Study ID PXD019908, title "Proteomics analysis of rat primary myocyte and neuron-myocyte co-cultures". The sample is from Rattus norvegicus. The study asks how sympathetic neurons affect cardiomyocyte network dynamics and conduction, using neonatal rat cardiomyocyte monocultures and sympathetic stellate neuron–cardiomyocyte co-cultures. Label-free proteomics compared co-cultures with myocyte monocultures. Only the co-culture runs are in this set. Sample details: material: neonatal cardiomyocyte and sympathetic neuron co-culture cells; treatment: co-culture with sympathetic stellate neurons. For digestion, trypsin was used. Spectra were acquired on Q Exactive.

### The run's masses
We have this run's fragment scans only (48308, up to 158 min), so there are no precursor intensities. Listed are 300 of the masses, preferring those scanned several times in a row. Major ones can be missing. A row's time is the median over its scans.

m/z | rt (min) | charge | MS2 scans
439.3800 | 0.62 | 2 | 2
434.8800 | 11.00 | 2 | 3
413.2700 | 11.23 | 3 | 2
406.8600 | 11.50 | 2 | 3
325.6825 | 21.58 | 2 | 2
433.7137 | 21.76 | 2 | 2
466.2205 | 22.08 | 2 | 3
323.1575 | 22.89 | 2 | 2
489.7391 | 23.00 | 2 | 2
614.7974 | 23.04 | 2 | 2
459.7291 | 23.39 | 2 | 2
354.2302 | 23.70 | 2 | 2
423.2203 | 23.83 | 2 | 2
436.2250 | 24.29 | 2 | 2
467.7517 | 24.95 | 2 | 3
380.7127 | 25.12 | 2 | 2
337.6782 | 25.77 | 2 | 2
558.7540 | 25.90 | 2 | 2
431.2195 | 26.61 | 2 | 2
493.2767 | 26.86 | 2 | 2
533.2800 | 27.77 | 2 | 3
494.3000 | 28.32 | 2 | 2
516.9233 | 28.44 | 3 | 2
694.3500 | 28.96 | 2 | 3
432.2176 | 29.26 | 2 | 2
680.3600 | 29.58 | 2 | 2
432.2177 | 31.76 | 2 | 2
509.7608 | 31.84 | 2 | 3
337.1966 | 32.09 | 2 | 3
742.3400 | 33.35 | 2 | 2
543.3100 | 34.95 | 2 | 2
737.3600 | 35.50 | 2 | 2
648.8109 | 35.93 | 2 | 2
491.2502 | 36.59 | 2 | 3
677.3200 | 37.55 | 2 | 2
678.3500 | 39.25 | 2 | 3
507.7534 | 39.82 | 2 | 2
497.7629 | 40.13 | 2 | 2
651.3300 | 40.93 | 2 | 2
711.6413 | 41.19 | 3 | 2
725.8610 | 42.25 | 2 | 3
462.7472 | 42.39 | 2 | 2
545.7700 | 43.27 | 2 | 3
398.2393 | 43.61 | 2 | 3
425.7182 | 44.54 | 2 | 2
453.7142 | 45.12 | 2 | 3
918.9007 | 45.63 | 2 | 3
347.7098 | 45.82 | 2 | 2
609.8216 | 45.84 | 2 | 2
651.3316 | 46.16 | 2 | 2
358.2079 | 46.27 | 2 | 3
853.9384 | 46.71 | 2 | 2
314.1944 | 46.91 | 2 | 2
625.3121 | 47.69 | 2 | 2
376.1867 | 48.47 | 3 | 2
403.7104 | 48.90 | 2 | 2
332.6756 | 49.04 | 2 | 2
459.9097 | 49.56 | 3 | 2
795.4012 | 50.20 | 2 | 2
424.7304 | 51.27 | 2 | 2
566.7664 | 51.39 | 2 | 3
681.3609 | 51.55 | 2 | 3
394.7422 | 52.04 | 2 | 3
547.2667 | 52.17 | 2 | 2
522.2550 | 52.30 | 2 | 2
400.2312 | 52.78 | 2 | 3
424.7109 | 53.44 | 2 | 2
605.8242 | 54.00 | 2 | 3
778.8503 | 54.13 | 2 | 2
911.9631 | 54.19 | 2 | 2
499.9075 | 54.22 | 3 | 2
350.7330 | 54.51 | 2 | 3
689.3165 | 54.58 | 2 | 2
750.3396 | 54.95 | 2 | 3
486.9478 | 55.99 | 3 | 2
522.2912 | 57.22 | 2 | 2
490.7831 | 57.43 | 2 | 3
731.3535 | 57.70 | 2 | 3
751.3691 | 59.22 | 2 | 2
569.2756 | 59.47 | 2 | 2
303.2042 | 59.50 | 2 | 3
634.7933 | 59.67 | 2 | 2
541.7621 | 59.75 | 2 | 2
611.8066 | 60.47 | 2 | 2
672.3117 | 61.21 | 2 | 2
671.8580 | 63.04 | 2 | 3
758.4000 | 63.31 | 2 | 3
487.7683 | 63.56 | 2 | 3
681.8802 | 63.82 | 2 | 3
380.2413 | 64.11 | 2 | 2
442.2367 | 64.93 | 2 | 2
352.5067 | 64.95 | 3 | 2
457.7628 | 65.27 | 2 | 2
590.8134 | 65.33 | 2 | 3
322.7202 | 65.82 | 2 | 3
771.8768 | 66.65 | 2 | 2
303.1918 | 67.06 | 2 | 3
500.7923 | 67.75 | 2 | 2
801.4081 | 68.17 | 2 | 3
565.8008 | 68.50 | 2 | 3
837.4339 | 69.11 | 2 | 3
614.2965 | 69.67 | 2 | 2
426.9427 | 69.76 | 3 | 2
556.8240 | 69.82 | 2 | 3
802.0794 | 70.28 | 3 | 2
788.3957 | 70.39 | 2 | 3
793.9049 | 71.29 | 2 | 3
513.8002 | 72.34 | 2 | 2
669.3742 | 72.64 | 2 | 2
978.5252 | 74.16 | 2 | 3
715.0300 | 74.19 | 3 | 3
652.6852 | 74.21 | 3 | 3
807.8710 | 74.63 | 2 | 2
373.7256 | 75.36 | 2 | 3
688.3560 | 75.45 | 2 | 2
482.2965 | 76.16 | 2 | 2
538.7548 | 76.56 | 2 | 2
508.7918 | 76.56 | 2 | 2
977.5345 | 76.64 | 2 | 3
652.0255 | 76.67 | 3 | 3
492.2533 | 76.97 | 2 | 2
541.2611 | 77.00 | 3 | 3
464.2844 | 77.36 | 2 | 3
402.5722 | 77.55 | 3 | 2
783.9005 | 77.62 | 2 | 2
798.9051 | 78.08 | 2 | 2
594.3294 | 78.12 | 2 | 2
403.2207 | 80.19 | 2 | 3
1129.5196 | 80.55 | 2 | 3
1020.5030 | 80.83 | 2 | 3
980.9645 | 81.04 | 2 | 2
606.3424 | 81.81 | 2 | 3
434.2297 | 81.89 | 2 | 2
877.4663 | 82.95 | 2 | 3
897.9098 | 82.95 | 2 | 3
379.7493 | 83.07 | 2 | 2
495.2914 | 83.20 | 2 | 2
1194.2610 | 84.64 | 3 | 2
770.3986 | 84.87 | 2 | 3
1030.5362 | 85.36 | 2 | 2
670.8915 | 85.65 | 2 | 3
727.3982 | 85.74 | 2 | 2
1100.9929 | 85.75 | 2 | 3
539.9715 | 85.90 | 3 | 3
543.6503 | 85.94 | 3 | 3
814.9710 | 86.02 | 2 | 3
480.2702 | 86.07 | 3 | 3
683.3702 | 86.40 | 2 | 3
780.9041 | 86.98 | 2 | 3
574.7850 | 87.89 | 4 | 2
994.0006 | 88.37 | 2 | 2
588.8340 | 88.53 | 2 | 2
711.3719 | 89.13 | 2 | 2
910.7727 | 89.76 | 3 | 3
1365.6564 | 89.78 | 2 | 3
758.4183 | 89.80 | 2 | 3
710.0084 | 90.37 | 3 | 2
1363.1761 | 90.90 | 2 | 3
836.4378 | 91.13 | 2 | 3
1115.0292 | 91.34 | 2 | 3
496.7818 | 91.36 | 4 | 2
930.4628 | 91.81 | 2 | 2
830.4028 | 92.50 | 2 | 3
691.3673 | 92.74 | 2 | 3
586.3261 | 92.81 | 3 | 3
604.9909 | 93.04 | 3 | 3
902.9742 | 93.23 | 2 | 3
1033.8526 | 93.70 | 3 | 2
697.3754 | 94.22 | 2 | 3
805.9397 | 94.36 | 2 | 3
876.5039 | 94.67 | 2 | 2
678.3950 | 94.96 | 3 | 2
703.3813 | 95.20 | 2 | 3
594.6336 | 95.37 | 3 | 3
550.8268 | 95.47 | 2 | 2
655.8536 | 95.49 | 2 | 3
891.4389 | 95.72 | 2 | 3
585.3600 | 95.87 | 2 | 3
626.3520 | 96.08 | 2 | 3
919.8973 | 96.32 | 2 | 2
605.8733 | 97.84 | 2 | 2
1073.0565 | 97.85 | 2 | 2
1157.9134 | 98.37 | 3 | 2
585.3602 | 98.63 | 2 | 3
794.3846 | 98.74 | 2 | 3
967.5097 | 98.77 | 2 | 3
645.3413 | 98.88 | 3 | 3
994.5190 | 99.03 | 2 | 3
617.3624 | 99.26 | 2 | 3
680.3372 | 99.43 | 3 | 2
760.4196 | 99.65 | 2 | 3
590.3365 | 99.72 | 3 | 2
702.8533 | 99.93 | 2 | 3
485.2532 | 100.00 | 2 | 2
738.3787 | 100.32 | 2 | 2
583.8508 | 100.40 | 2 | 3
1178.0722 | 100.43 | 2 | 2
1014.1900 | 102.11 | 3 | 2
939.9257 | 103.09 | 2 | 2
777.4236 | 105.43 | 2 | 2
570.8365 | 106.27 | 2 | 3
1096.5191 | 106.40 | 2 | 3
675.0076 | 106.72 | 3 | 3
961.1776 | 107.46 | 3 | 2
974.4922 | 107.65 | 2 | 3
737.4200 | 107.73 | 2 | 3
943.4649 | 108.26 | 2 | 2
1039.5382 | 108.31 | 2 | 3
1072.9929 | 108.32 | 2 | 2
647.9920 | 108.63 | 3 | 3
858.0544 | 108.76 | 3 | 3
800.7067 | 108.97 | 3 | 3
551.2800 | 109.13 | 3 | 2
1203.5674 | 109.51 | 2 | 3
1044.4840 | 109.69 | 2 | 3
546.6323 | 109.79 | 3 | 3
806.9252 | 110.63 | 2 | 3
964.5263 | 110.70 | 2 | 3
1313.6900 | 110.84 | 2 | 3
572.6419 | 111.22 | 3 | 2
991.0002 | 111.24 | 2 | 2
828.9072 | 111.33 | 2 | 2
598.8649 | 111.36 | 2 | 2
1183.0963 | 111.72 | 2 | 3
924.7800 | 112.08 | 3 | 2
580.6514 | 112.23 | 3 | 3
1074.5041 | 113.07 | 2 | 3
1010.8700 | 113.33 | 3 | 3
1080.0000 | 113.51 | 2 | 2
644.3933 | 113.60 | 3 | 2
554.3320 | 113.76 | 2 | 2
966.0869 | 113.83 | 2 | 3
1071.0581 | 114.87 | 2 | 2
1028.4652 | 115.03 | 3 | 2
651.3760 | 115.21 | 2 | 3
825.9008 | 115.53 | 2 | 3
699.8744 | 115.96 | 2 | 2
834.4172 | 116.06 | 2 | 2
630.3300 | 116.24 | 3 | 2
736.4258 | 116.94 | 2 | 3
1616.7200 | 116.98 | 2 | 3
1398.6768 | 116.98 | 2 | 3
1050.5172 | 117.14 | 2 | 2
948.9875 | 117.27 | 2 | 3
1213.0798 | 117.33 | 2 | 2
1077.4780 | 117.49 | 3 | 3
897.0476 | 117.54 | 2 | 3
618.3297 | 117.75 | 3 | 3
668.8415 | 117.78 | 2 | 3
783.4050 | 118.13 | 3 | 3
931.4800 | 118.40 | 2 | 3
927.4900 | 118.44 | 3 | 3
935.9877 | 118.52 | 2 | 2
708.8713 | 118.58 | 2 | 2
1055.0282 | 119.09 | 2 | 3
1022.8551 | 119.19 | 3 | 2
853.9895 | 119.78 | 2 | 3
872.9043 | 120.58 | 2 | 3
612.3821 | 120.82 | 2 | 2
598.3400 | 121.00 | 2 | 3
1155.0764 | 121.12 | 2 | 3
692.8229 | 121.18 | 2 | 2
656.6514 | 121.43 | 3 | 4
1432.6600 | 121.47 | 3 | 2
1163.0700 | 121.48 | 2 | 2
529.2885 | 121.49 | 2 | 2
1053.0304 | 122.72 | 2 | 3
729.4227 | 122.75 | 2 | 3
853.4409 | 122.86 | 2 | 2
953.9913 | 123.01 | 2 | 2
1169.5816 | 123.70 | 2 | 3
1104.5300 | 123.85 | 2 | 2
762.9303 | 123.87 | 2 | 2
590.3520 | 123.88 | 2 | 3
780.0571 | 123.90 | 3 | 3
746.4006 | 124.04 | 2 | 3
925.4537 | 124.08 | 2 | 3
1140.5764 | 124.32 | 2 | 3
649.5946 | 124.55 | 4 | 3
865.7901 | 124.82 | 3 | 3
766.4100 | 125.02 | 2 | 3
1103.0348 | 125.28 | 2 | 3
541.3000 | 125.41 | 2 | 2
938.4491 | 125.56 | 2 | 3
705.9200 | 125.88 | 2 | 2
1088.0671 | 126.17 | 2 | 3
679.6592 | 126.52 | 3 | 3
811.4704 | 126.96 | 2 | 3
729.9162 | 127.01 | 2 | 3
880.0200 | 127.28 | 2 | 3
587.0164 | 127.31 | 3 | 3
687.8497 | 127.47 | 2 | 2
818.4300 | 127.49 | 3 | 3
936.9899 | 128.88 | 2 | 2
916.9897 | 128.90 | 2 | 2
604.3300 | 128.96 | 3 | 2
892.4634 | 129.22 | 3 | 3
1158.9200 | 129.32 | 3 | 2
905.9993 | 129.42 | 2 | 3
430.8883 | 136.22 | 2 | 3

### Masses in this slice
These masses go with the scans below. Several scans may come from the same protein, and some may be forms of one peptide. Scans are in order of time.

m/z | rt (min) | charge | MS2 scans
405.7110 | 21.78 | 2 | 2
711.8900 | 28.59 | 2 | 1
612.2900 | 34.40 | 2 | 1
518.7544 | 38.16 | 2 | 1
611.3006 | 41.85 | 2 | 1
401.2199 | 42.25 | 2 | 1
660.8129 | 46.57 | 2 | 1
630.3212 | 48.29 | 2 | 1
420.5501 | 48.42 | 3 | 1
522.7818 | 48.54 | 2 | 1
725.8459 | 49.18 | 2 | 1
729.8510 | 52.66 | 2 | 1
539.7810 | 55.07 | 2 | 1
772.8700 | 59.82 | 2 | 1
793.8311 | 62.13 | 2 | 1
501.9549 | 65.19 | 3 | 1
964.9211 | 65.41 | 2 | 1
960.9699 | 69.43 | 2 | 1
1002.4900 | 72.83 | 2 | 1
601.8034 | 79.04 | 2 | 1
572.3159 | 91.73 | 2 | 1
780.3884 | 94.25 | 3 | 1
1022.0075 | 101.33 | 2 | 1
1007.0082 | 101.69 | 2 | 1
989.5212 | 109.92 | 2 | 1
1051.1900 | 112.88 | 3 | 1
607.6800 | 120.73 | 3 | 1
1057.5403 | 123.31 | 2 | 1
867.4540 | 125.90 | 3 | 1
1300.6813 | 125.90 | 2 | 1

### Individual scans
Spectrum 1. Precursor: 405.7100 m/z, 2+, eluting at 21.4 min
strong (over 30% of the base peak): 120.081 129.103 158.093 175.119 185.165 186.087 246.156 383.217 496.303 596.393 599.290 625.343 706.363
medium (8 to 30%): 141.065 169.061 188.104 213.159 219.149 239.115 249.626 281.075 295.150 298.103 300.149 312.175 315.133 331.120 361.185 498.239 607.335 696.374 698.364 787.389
Leading candidate: NAEIAHR
Confidence in the match: strong, 90%
Fragment ions:
| m/z | ion |
|---|---|
| 175.119 | y1 |
| 312.175 | y2 |
| 383.217 | y3 |
| 496.303 | y4 |
| 625.343 | y5 |
| 696.374 | y6 |
| 186.087 | b2 |
| 315.133 | b3 |
| 295.150 | y2-NH3 |
| 607.335 | y5-H2O |
| 169.061 | b2-NH3 |
| 298.103 | b3-NH3 |
| 158.093 | a2 |

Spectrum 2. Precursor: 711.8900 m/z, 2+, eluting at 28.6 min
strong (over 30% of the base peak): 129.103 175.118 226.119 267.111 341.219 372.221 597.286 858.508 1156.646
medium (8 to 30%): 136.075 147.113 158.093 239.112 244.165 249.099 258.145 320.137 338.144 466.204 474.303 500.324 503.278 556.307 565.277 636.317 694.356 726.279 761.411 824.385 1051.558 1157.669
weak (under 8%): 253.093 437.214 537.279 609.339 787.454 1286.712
Leading candidate: HEAQVATSVKPQK
Confidence in the match: very strong, 99%
Fragment ions:
| m/z | ion |
|---|---|
| 147.113 | y1 |
| 372.221 | y3 |
| 500.324 | y4 |
| 787.454 | y7 |
| 858.508 | y8 |
| 1156.646 | y11 |
| 267.111 | b2 |
| 338.144 | b3 |
| 466.204 | b4 |
| 565.277 | b5 |
| 636.317 | b6 |
| 824.385 | b8 |
| 1051.558 | b10 |
| 129.103 | y1-H2O |
| 258.145 | y2-NH3 |
| 249.099 | b2-H2O |
| 320.137 | b3-H2O |
| 239.112 | a2 |
| 537.279 | a5 |
| 226.119 | internal-PQ |

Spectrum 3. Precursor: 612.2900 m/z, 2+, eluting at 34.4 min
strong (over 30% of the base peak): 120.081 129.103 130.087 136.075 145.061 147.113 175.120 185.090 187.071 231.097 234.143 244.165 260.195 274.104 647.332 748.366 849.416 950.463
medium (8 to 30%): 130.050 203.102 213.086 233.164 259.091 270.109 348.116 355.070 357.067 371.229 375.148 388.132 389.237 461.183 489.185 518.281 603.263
Leading candidate: SGETTTEEEIK
Confidence in the match: strong, 90%
Fragment ions:
| m/z | ion |
|---|---|
| 147.113 | y1 |
| 260.195 | y2 |
| 389.237 | y3 |
| 518.281 | y4 |
| 647.332 | y5 |
| 748.366 | y6 |
| 849.416 | y7 |
| 950.463 | y8 |
| 145.061 | b2 |
| 274.104 | b3 |
| 375.148 | b4 |
| 129.103 | y1-H2O |
| 130.087 | y1-NH3 |
| 371.229 | y3-H2O |
| 185.090 | internal-TT-H2O |
| 187.071 | internal-GE |
| 203.102 | internal-TT |
| 213.086 | internal-ET-H2O |
| 231.097 | internal-ET |
| 259.091 | internal-EE |
| 388.132 | internal-EEE |
| 461.183 | internal-TTEE |

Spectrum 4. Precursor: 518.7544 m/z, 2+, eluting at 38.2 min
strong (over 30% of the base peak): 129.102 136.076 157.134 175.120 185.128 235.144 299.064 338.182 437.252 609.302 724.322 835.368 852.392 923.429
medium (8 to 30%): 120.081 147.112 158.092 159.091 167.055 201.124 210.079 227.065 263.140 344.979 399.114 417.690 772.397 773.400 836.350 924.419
Leading candidate: LAQDGDVYR
Confidence in the match: very strong, 99%
Fragment ions:
| m/z | ion |
|---|---|
| 175.120 | y1 |
| 338.182 | y2 |
| 437.252 | y3 |
| 609.302 | y5 |
| 724.322 | y6 |
| 852.392 | y7 |
| 923.429 | y8 |
| 185.128 | b2 |
| 158.092 | y1-NH3 |
| 835.368 | y7-NH3 |
| 417.690 | y7-H2O++ |
| 157.134 | a2 |
| 235.144 | internal-VY-CO |
| 263.140 | internal-VY |
| 136.076 | Y immonium |

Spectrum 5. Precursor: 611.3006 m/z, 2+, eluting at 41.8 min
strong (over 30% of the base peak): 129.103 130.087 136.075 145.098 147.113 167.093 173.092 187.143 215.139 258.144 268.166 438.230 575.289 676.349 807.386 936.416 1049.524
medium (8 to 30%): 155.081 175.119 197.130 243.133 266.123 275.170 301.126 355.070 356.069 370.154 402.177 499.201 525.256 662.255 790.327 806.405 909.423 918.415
Leading candidate: ATIEMTHYQK
Confidence in the match: very strong, 99%
Fragment ions:
| m/z | ion |
|---|---|
| 147.113 | y1 |
| 275.170 | y2 |
| 438.230 | y3 |
| 575.289 | y4 |
| 676.349 | y5 |
| 807.386 | y6 |
| 936.416 | y7 |
| 1049.524 | y8 |
| 525.256 | y8++ |
| 173.092 | b2 |
| 129.103 | y1-H2O |
| 130.087 | y1-NH3 |
| 258.144 | y2-NH3 |
| 918.415 | y7-H2O |
| 155.081 | b2-H2O |
| 268.166 | b3-H2O |
| 145.098 | a2 |
| 187.143 | internal-TI-CO |
| 197.130 | internal-TI-H2O |
| 215.139 | internal-TI |
| 243.133 | internal-IE |
| 370.154 | internal-MTH |
| 402.177 | internal-THY |
| 136.075 | Y immonium |

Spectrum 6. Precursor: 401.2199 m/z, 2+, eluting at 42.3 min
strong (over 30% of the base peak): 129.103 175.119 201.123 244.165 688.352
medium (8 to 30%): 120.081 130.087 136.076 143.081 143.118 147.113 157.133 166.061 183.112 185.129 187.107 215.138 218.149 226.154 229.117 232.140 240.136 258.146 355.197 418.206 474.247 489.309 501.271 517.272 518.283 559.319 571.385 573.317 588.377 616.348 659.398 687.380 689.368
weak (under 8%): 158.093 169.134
Leading candidate: LDVTEPK
Confidence in the match: very strong, 98%
Fragment ions:
| m/z | ion |
|---|---|
| 147.113 | y1 |
| 244.165 | y2 |
| 474.247 | y4 |
| 573.317 | y5 |
| 688.352 | y6 |
| 229.117 | b2 |
| 129.103 | y1-H2O |
| 130.087 | y1-NH3 |
| 226.154 | y2-H2O |
| 355.197 | y3-H2O |
| 201.123 | a2 |

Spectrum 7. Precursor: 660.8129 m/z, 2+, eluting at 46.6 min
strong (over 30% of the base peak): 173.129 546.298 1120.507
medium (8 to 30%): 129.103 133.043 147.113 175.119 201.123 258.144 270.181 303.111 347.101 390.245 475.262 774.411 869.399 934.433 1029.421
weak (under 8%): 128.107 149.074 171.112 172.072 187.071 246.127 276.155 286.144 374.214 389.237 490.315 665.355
Leading candidate: TVGEC(+57.02)LDATAQR
Confidence in the match: very strong, 99%
Fragment ions:
| m/z | ion |
|---|---|
| 175.119 | y1 |
| 374.214 | y3 |
| 475.262 | y4 |
| 546.298 | y5 |
| 774.411 | y7 |
| 934.433 | y8 |
| 1120.507 | y10 |
| 201.123 | b2 |
| 258.144 | b3 |
| 173.129 | a2 |
| 187.071 | internal-GE |
| 347.101 | internal-GEC(+57.02) |
| 133.043 | C(cam) immonium |

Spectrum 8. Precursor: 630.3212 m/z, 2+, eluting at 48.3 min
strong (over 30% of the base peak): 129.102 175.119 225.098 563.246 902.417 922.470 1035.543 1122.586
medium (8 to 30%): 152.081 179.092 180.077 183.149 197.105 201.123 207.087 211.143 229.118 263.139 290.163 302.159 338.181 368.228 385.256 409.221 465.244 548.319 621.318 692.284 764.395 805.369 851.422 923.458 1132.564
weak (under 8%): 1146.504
Leading candidate: HSLASSEYPIR
Confidence in the match: very strong, 99%
Fragment ions:
| m/z | ion |
|---|---|
| 175.119 | y1 |
| 385.256 | y3 |
| 548.319 | y4 |
| 764.395 | y6 |
| 851.422 | y7 |
| 922.470 | y8 |
| 1035.543 | y9 |
| 1122.586 | y10 |
| 225.098 | b2 |
| 338.181 | b3 |
| 409.221 | b4 |
| 368.228 | y3-NH3 |
| 207.087 | b2-H2O |
| 197.105 | a2 |
| 621.318 | parent-H2O++ |
| 183.149 | internal-PI-CO |
| 201.123 | internal-SL |
| 211.143 | internal-PI |
Probable co-eluting peptide: IDEPLEGSEDR (2+, m/z 630.29): b2 229.118, y5 563.246, y6 692.284, y7 805.369, y8 902.417

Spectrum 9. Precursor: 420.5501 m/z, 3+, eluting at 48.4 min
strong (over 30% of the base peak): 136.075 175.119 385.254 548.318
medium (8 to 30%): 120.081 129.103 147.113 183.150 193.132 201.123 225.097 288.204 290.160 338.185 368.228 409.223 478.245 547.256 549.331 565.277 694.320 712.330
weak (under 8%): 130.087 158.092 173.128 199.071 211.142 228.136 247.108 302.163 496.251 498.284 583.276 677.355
Same neutral mass as scan 8, at another charge and at about the same time. Shared peaks include scan 8's b2, b3, b4, y1, y3 and y4.
Leading candidate: HSLASSEYPIR
Confidence in the match: very strong, 99%
Fragment ions:
| m/z | ion |
|---|---|
| 175.119 | y1 |
| 288.204 | y2 |
| 385.254 | y3 |
| 193.132 | y3++ |
| 548.318 | y4 |
| 677.355 | y5 |
| 225.097 | b2 |
| 338.185 | b3 |
| 409.223 | b4 |
| 496.251 | b5 |
| 583.276 | b6 |
| 712.330 | b7 |
| 158.092 | y1-NH3 |
| 368.228 | y3-NH3 |
| 478.245 | b5-H2O |
| 565.277 | b6-H2O |
| 694.320 | b7-H2O |
| 173.128 | internal-SL-CO |
| 183.150 | internal-PI-CO |
| 201.123 | internal-SL |
| 211.142 | internal-PI |
| 136.075 | Y immonium |

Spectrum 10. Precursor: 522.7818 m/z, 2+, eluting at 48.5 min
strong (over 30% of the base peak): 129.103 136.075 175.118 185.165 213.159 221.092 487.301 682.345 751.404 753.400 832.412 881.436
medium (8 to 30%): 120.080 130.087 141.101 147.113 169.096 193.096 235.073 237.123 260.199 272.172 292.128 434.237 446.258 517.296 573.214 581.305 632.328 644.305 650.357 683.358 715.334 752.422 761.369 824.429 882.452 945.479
Leading candidate: VLAEDAGEIK
Confidence in the match: very strong, 99%
Fragment ions:
| m/z | ion |
|---|---|
| 147.113 | y1 |
| 260.199 | y2 |
| 446.258 | y4 |
| 517.296 | y5 |
| 632.328 | y6 |
| 761.369 | y7 |
| 832.412 | y8 |
| 945.479 | y9 |
| 213.159 | b2 |
| 129.103 | y1-H2O |
| 130.087 | y1-NH3 |
| 185.165 | a2 |
Probable co-eluting peptide: YGAATFTSAR (2+, m/z 522.76): y1 175.118, b2 221.092, b3 292.128, y4 434.237, y5 581.305, y8 824.429

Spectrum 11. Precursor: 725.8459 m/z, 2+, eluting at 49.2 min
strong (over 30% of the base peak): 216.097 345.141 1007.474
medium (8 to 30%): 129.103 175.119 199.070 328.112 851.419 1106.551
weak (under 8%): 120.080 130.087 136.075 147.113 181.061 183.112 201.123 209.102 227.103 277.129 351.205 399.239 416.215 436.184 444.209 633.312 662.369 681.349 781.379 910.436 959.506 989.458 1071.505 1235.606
Leading candidate: SQEVPESSTVTMR
Confidence in the match: very strong, 99%
Fragment ions:
| m/z | ion |
|---|---|
| 175.119 | y1 |
| 781.379 | y7 |
| 910.436 | y8 |
| 1007.474 | y9 |
| 1106.551 | y10 |
| 1235.606 | y11 |
| 216.097 | b2 |
| 345.141 | b3 |
| 444.209 | b4 |
| 199.070 | b2-NH3 |
| 328.112 | b3-NH3 |
| 416.215 | a4 |
| 183.112 | internal-TV-H2O |
| 201.123 | internal-TV |
| 227.103 | internal-PE |

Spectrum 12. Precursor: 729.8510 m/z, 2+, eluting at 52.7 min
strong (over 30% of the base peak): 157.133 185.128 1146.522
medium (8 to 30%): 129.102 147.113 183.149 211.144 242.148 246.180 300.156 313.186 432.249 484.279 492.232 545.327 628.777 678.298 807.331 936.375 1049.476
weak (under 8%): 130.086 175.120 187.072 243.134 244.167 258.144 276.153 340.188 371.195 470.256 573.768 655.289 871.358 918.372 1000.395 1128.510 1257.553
Leading candidate: ALQPLEEGESEEK
Confidence in the match: very strong, 99%
Fragment ions:
| m/z | ion |
|---|---|
| 147.113 | y1 |
| 276.153 | y2 |
| 492.232 | y4 |
| 678.298 | y6 |
| 807.331 | y7 |
| 936.375 | y8 |
| 1049.476 | y9 |
| 1146.522 | y10 |
| 573.768 | y10++ |
| 185.128 | b2 |
| 313.186 | b3 |
| 129.102 | y1-H2O |
| 130.086 | y1-NH3 |
| 258.144 | y2-H2O |
| 918.372 | y8-H2O |
| 1128.510 | y10-H2O |
| 1257.553 | y11-NH3 |
| 628.777 | y11-H2O++ |
| 157.133 | a2 |
| 183.149 | internal-PL-CO |
| 187.072 | internal-EG |
| 211.144 | internal-PL |
| 242.148 | internal-LQ |
| 243.134 | internal-LE |
| 340.188 | internal-PLE |
| 655.289 | internal-PLEEGE |

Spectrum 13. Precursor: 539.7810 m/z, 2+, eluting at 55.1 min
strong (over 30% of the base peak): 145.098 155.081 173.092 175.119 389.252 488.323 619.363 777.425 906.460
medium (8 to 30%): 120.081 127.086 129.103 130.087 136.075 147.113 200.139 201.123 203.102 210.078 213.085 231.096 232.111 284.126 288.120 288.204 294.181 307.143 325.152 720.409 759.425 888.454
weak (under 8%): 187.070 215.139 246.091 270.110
Leading candidate: ATEGTMVTLR
Confidence in the match: very strong, 99%
Fragment ions:
| m/z | ion |
|---|---|
| 175.119 | y1 |
| 288.204 | y2 |
| 389.252 | y3 |
| 488.323 | y4 |
| 619.363 | y5 |
| 720.409 | y6 |
| 777.425 | y7 |
| 906.460 | y8 |
| 173.092 | b2 |
| 759.425 | y7-H2O |
| 888.454 | y8-H2O |
| 155.081 | b2-H2O |
| 284.126 | b3-H2O |
| 145.098 | a2 |
| 187.070 | internal-EG |
| 201.123 | internal-VT |
| 203.102 | internal-TE-CO |
| 213.085 | internal-TE-H2O |
| 215.139 | internal-TL |
| 231.096 | internal-TE |
| 270.110 | internal-TEG-H2O |
| 288.120 | internal-TEG |

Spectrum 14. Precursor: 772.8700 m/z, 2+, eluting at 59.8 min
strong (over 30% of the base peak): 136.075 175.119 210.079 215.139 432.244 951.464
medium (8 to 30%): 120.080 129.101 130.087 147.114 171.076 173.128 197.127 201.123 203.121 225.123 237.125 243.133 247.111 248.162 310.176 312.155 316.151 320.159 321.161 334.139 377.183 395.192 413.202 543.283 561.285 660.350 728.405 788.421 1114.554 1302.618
Leading candidate: ELSTYYQVEPSTK
Confidence in the match: strong, 90%
Fragment ions:
| m/z | ion |
|---|---|
| 147.114 | y1 |
| 248.162 | y2 |
| 432.244 | y4 |
| 561.285 | y5 |
| 660.350 | y6 |
| 788.421 | y7 |
| 951.464 | y8 |
| 1114.554 | y9 |
| 1302.618 | y11 |
| 243.133 | b2 |
| 129.101 | y1-H2O |
| 130.087 | y1-NH3 |
| 543.283 | y5-H2O |
| 225.123 | b2-H2O |
| 312.155 | b3-H2O |
| 413.202 | b4-H2O |
| 215.139 | a2 |
| 173.128 | internal-LS-CO |
| 201.123 | internal-LS |
| 136.075 | Y immonium |

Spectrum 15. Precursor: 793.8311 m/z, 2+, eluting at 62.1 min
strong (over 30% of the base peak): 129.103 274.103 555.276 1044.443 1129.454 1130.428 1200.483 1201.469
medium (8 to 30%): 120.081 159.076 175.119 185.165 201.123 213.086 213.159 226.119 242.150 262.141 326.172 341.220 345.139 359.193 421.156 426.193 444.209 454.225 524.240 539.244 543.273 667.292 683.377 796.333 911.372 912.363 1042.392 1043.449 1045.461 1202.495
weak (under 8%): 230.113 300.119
Leading candidate: TGDIASMDEQGFC(+57.02)R
Confidence in the match: very strong, 99%
Fragment ions:
| m/z | ion |
|---|---|
| 175.119 | y1 |
| 539.244 | y4 |
| 667.292 | y5 |
| 796.333 | y6 |
| 911.372 | y7 |
| 1042.392 | y8 |
| 1129.454 | y9 |
| 1200.483 | y10 |
| 159.076 | b2 |
| 274.103 | b3 |
| 120.081 | F immonium |

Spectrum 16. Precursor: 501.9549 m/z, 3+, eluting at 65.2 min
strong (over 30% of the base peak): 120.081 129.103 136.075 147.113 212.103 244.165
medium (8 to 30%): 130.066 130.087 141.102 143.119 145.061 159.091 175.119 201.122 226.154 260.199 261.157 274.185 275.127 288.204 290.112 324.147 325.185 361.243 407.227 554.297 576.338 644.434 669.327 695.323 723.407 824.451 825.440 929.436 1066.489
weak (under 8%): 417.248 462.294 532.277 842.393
Leading candidate: VKPNLQTFNTTLK
Confidence in the match: very strong, 99%
Fragment ions:
| m/z | ion |
|---|---|
| 147.113 | y1 |
| 260.199 | y2 |
| 361.243 | y3 |
| 462.294 | y4 |
| 576.338 | y5 |
| 723.407 | y6 |
| 824.451 | y7 |
| 129.103 | y1-H2O |
| 130.087 | y1-NH3 |
| 554.297 | internal-PNLQT |
| 120.081 | F immonium |

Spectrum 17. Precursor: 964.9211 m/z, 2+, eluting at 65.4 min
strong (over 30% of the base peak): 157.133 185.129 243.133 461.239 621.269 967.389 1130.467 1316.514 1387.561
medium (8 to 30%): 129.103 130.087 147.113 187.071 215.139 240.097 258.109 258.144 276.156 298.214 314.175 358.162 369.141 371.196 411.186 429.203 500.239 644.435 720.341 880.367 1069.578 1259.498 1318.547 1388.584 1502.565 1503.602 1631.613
Leading candidate: LALEDAGEYSC(+57.02)VC(+57.02)GQEK
Confidence in the match: very strong, 99%
Fragment ions:
| m/z | ion |
|---|---|
| 147.113 | y1 |
| 276.156 | y2 |
| 461.239 | y4 |
| 621.269 | y5 |
| 720.341 | y6 |
| 880.367 | y7 |
| 967.389 | y8 |
| 1130.467 | y9 |
| 1259.498 | y10 |
| 1316.514 | y11 |
| 1387.561 | y12 |
| 1502.565 | y13 |
| 1631.613 | y14 |
| 185.129 | b2 |
| 298.214 | b3 |
| 129.103 | y1-H2O |
| 130.087 | y1-NH3 |
| 258.144 | y2-H2O |
| 157.133 | a2 |
| 187.071 | internal-DA |
| 215.139 | internal-LE-CO |
| 240.097 | internal-QE-H2O |
| 243.133 | internal-LE |
| 258.109 | internal-QE |
| 358.162 | internal-LED |

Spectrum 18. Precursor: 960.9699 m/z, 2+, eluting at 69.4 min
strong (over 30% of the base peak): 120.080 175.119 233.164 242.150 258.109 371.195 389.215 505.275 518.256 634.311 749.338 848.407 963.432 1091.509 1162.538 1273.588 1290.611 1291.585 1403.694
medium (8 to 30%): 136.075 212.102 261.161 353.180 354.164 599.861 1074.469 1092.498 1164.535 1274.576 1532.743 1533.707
Leading candidate: FLQELQAQDVDEGTTAR
Confidence in the match: very strong, 99%
Fragment ions:
| m/z | ion |
|---|---|
| 175.119 | y1 |
| 505.275 | y5 |
| 634.311 | y6 |
| 749.338 | y7 |
| 848.407 | y8 |
| 963.432 | y9 |
| 1091.509 | y10 |
| 1162.538 | y11 |
| 1290.611 | y12 |
| 1403.694 | y13 |
| 1532.743 | y14 |
| 261.161 | b2 |
| 389.215 | b3 |
| 518.256 | b4 |
| 1074.469 | y10-NH3 |
| 1273.588 | y12-NH3 |
| 233.164 | a2 |
| 242.150 | internal-LQ |
| 258.109 | internal-QE |
| 353.180 | internal-LQE-H2O |
| 371.195 | internal-LQE |
| 120.080 | F immonium |

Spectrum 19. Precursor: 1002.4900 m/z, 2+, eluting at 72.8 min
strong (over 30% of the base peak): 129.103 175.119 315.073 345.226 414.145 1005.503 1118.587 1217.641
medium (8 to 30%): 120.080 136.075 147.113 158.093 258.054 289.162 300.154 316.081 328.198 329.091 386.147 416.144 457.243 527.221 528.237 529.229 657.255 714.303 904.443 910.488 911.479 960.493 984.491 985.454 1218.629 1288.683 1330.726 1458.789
Leading candidate: EGC(+57.02)QAQLVITGTTLQDGGR
Confidence in the match: strong, 90%
Fragment ions:
| m/z | ion |
|---|---|
| 175.119 | y1 |
| 289.162 | y3 |
| 904.443 | y9 |
| 1005.503 | y10 |
| 1118.587 | y11 |
| 1217.641 | y12 |
| 1330.726 | y13 |
| 1458.789 | y14 |
| 158.093 | y1-NH3 |
| 329.091 | b3-H2O |

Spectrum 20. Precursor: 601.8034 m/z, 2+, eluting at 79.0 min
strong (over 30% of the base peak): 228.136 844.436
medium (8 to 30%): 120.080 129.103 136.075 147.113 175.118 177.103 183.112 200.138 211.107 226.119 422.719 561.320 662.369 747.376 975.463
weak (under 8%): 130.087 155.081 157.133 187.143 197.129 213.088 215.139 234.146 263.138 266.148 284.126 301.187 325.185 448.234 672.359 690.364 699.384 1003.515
Leading candidate: LNMPGELC(+57.02)IR
Confidence in the match: very strong, 99%
Fragment ions:
| m/z | ion |
|---|---|
| 175.118 | y1 |
| 448.234 | y3 |
| 561.320 | y4 |
| 690.364 | y5 |
| 747.376 | y6 |
| 844.436 | y7 |
| 422.719 | y7++ |
| 975.463 | y8 |
| 228.136 | b2 |
| 672.359 | y5-H2O |
| 211.107 | b2-NH3 |
| 200.138 | a2 |
| 155.081 | internal-PG |
| 284.126 | internal-PGE |

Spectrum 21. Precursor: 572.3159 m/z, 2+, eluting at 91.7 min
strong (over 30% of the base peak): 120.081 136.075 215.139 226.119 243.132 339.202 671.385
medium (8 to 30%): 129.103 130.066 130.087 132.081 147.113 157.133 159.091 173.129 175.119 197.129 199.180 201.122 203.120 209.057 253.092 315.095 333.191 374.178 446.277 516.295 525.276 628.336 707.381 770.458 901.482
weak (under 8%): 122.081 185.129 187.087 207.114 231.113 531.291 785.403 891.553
Leading candidate: LEMVPQIWK
Confidence in the match: very strong, 99%
Fragment ions:
| m/z | ion |
|---|---|
| 147.113 | y1 |
| 333.191 | y2 |
| 446.277 | y3 |
| 671.385 | y5 |
| 770.458 | y6 |
| 901.482 | y7 |
| 243.132 | b2 |
| 374.178 | b3 |
| 129.103 | y1-H2O |
| 130.087 | y1-NH3 |
| 215.139 | a2 |
| 197.129 | internal-VP |
| 226.119 | internal-PQ |
| 339.202 | internal-PQI |
| 159.091 | W immonium |

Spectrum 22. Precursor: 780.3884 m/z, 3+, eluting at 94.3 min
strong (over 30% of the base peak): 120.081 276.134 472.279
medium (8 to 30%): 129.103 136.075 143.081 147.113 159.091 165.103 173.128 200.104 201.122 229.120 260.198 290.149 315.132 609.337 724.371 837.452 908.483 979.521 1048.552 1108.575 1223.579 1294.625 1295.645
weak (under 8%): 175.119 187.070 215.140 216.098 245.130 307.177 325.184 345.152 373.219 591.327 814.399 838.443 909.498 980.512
Leading candidate: AAFQSLLDAQADEAALDHPDLK
Confidence in the match: very strong, 99%
Fragment ions:
| m/z | ion |
|---|---|
| 147.113 | y1 |
| 260.198 | y2 |
| 472.279 | y4 |
| 609.337 | y5 |
| 724.371 | y6 |
| 837.452 | y7 |
| 908.483 | y8 |
| 979.521 | y9 |
| 1108.575 | y10 |
| 1223.579 | y11 |
| 1294.625 | y12 |
| 143.081 | b2 |
| 290.149 | b3 |
| 129.103 | y1-H2O |
| 591.327 | y5-H2O |
| 173.128 | internal-SL-CO |
| 187.070 | internal-DA |
| 200.104 | internal-AQ |
| 201.122 | internal-SL |
| 216.098 | internal-QS |
| 229.120 | internal-LD |
| 276.134 | internal-FQ |
| 315.132 | internal-DAQ |
| 120.081 | F immonium |

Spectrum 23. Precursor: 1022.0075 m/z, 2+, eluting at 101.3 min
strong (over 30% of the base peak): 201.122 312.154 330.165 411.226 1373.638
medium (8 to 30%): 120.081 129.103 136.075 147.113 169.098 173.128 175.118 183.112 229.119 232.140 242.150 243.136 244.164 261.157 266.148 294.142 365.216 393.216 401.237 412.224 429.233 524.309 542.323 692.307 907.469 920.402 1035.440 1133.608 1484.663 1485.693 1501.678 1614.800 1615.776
Leading candidate: EVTVIQPLQDVEAMEEGR
Confidence in the match: very strong, 99%
Fragment ions:
| m/z | ion |
|---|---|
| 175.118 | y1 |
| 232.140 | y2 |
| 692.307 | y6 |
| 920.402 | y8 |
| 1035.440 | y9 |
| 1373.638 | y12 |
| 1501.678 | y13 |
| 1614.800 | y14 |
| 229.119 | b2 |
| 330.165 | b3 |
| 429.233 | b4 |
| 542.323 | b5 |
| 1484.663 | y13-NH3 |
| 312.154 | b3-H2O |
| 411.226 | b4-H2O |
| 524.309 | b5-H2O |
| 201.122 | a2 |
| 401.237 | a4 |
| 242.150 | internal-IQ |

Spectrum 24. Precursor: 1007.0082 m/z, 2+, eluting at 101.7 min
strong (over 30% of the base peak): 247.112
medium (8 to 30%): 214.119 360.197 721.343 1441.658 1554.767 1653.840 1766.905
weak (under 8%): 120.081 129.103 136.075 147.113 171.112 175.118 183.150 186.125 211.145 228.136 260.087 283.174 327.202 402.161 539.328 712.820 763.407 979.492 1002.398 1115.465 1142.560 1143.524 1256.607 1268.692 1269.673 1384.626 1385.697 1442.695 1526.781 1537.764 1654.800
Leading candidate: VNLIGEHTDYNQGLVLPM
Confidence in the match: very strong, 99%
Fragment ions:
| m/z | ion |
|---|---|
| 247.112 | y2 |
| 360.197 | y3 |
| 214.119 | b2 |
| 327.202 | b3 |
| 763.407 | b7 |
| 979.492 | b9 |
| 1142.560 | b10 |
| 1256.607 | b11 |
| 1384.626 | b12 |
| 1441.658 | b13 |
| 721.343 | b13++ |
| 1554.767 | b14 |
| 1653.840 | b15 |
| 1766.905 | b16 |
| 712.820 | b13-NH3++ |
| 186.125 | a2 |
| 171.112 | internal-IG |
| 183.150 | internal-LP-CO |
| 211.145 | internal-LP |
| 228.136 | internal-NL |
| 136.075 | Y immonium |

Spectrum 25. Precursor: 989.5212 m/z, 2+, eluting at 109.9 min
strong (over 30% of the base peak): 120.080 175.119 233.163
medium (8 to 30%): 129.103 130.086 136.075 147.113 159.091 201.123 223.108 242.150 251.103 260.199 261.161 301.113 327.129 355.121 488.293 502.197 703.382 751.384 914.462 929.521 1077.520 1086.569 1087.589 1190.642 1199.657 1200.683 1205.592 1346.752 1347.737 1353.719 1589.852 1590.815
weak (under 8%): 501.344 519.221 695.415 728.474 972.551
Leading candidate: FLQGDAFLNEDLNQLIK
Confidence in the match: very strong, 99%
Fragment ions:
| m/z | ion |
|---|---|
| 147.113 | y1 |
| 260.199 | y2 |
| 501.344 | y4 |
| 728.474 | y6 |
| 972.551 | y8 |
| 1086.569 | y9 |
| 1199.657 | y10 |
| 1346.752 | y11 |
| 1589.852 | y14 |
| 261.161 | b2 |
| 129.103 | y1-H2O |
| 130.086 | y1-NH3 |
| 233.163 | a2 |
| 242.150 | internal-LQ |
| 120.080 | F immonium |

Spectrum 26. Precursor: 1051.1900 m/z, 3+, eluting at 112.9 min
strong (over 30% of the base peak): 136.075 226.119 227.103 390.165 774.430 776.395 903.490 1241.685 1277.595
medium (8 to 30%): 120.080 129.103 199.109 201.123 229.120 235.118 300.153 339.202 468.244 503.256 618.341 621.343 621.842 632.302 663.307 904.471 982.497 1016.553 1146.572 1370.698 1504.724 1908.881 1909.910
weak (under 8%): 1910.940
Leading candidate: DIAEPHIPC(+57.02)LMPEYLEPQIEGVSEAALK selected as M+2
Confidence in the match: strong, 90%
Fragment ions:
| m/z | ion |
|---|---|
| 618.341 | y6 |
| 774.430 | y8 |
| 903.490 | y9 |
| 1016.553 | y10 |
| 1241.685 | y12 |
| 621.343 | y12++ |
| 1370.698 | y13 |
| 229.120 | b2 |
| 300.153 | b3 |
| 663.307 | b6 |
| 776.395 | b7 |
| 1146.572 | b10 |
| 1277.595 | b11 |
| 1908.881 | b16 |
| 129.103 | y1-H2O |
| 201.123 | a2 |
| 199.109 | internal-EP-CO |
| 226.119 | internal-PQ |
| 227.103 | internal-EP |
| 235.118 | internal-PH |
| 339.202 | internal-PQI |
| 390.165 | internal-PEY |
| 468.244 | internal-LEPQ |
| 136.075 | Y immonium |
| 621.842 | y12++ M+1 |

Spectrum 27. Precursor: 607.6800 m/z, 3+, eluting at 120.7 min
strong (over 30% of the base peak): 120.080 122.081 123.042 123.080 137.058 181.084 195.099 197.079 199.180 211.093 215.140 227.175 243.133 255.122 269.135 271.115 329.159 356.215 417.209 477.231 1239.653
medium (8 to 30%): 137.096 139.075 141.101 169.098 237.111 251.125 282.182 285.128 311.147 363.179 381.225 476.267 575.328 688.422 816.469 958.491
Leading candidate: ILELLPALTTLMNHNK
Confidence in the match: strong, 90%
Fragment ions:
| m/z | ion |
|---|---|
| 958.491 | y8 |
| 1239.653 | y11 |
| 227.175 | b2 |
| 356.215 | b3 |
| 199.180 | a2 |

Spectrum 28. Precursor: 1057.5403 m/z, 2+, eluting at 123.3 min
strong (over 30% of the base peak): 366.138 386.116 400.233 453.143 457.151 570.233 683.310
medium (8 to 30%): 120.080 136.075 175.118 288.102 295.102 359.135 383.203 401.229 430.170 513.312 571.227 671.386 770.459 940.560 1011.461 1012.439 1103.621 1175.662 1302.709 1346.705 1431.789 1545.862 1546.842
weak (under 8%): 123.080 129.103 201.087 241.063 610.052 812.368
Leading candidate: (-17.03)-QNC(+57.02)ALLEQAYAVVSALPQR
Confidence in the match: very strong, 99%
Fragment ions:
| m/z | ion |
|---|---|
| 175.118 | y1 |
| 400.233 | y3 |
| 513.312 | y4 |
| 671.386 | y6 |
| 770.459 | y7 |
| 940.560 | y9 |
| 1103.621 | y10 |
| 1302.709 | y12 |
| 386.116 | b3 |
| 457.151 | b4 |
| 570.233 | b5 |
| 683.310 | b6 |
| 812.368 | b7 |
| 1011.461 | b9 |
| 383.203 | y3-NH3 |
| 136.075 | Y immonium |

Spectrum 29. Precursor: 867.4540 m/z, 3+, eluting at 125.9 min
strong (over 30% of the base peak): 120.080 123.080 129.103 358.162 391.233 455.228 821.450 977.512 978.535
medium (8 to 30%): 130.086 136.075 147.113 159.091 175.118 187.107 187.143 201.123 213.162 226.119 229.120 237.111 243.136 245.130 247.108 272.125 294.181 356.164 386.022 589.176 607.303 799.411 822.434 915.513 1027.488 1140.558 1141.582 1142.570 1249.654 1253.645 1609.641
Leading candidate: C(+39.99)IVVEEGKEILVGDVGVTITDPFK
Confidence in the match: weak, 40%
Fragment ions:
| m/z | ion |
|---|---|
| 147.113 | y1 |
| 294.181 | y2 |
| 391.233 | y3 |
| 607.303 | y5 |
| 821.450 | y7 |
| 977.512 | y9 |
| 356.164 | b3 |
| 455.228 | b4 |
| 1027.488 | b9 |
| 1140.558 | b10 |
| 1253.645 | b11 |
| 129.103 | y1-H2O |
| 130.086 | y1-NH3 |
| 201.123 | internal-VT |
| 229.120 | internal-VE |
| 243.136 | internal-EI |
| 245.130 | internal-PF |
| 272.125 | internal-VGD |
| 358.162 | internal-VEE |
| 120.080 | F immonium |

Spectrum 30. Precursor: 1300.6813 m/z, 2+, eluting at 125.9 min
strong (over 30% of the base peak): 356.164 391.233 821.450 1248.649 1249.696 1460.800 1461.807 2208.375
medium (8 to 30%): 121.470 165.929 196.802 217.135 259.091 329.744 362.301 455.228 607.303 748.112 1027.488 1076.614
Leading candidate: C(+39.99)IVVEEGKEILVGDVGVTITDPFK
Confidence in the match: weak, 40%
Fragment ions:
| m/z | ion |
|---|---|
| 391.233 | y3 |
| 607.303 | y5 |
| 821.450 | y7 |
| 1076.614 | y10 |
| 1248.649 | y12 |
| 1460.800 | y14 |
| 356.164 | b3 |
| 455.228 | b4 |
| 1027.488 | b9 |
| 259.091 | internal-EE |
| 1461.807 | y14 M+1 |

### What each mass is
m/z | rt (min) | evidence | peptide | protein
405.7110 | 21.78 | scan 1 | NAEIAHR | Oxa1l
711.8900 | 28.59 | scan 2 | HEAQVATSVKPQK | Obscn
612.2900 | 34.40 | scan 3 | SGETTTEEEIK | Acsf2
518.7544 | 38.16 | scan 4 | LAQDGDVYR | Obscn
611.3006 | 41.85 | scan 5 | ATIEMTHYQK | Oxa1l
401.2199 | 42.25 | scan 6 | LDVTEPK | Obscn
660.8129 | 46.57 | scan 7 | TVGEC(+57.02)LDATAQR | Acsf2
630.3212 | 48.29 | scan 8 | HSLASSEYPIR | Galk1
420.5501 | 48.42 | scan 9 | HSLASSEYPIR | Galk1
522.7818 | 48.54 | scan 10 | VLAEDAGEIK | Obscn
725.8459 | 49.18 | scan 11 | SQEVPESSTVTMR | Obscn
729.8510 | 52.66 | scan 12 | ALQPLEEGESEEK | Mvp
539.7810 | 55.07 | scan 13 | ATEGTMVTLR | Obscn
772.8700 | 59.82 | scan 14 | ELSTYYQVEPSTK | Ryr2
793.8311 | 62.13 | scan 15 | TGDIASMDEQGFC(+57.02)R | Acsf2
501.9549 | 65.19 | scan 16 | VKPNLQTFNTTLK | Ptcd3
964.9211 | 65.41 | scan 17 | LALEDAGEYSC(+57.02)VC(+57.02)GQEK | Obscn
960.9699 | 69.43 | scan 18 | FLQELQAQDVDEGTTAR | Obscn
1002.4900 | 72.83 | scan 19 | EGC(+57.02)QAQLVITGTTLQDGGR | Obscn
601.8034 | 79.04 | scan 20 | LNMPGELC(+57.02)IR | Acsf2
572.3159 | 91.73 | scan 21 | LEMVPQIWK | Ptcd3
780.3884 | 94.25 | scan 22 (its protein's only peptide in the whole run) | AAFQSLLDAQADEAALDHPDLK | Commd3 (rests on one peptide)
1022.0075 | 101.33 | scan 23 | EVTVIQPLQDVEAMEEGR | Obscn
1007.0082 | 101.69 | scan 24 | VNLIGEHTDYNQGLVLPM | Galk1
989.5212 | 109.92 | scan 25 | FLQGDAFLNEDLNQLIK | Noc3l
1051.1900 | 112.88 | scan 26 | DIAEPHIPC(+57.02)LMPEYLEPQIEGVSEAALK selected as M+2 | Ptcd3
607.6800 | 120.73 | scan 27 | ILELLPALTTLMNHNK | Fbn1
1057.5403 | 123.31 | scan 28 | (-17.03)-QNC(+57.02)ALLEQAYAVVSALPQR | Obscn
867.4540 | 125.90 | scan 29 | C(+39.99)IVVEEGKEILVGDVGVTITDPFK (only a guess) | Dstn, if the peptide is right
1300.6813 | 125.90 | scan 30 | C(+39.99)IVVEEGKEILVGDVGVTITDPFK (only a guess) | Dstn, if the peptide is right

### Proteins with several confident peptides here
- Scans 1 and 5: 2 peptides of OXA1L, mitochondrial inner membrane protein (Oxa1l, D3ZRH1). These scans cover residues 259-268 and 432-438 of its 499 residues.
- Scans 2, 4, 6, 10, 11, 13, 17, 18, 19, 23 and 28: 11 peptides of Obscurin, cytoskeletal calmodulin and titin-interacting RhoGEF (Obscn, A0A0G2JUP3). These scans cover residues 57-65, 971-977, 2627-2636, 2922-2939, 3511-3529, 4073-4082, 4212-4228, 4600-4612, 4771-4787, 5629-5641 and 6649-6667 of its 7408 residues.
- Scans 3, 7, 15 and 20: 4 peptides of Medium-chain acyl-CoA ligase ACSF2, mitochondrial (Acsf2, Q499N5). These scans cover residues 73-84, 455-464, 491-504 and 560-570 of its 615 residues.
- Scans 8, 9 and 24: 2 peptides of Galactokinase (Galk1, A0A8I6ARU6). These scans cover residues 38-55 and 229-239 of its 441 residues.
- Scans 16, 21 and 26: 3 peptides of Small ribosomal subunit protein mS39 (Ptcd3, A0A8I6ANU2). These scans cover residues 156-183, 351-363 and 529-537 of its 747 residues.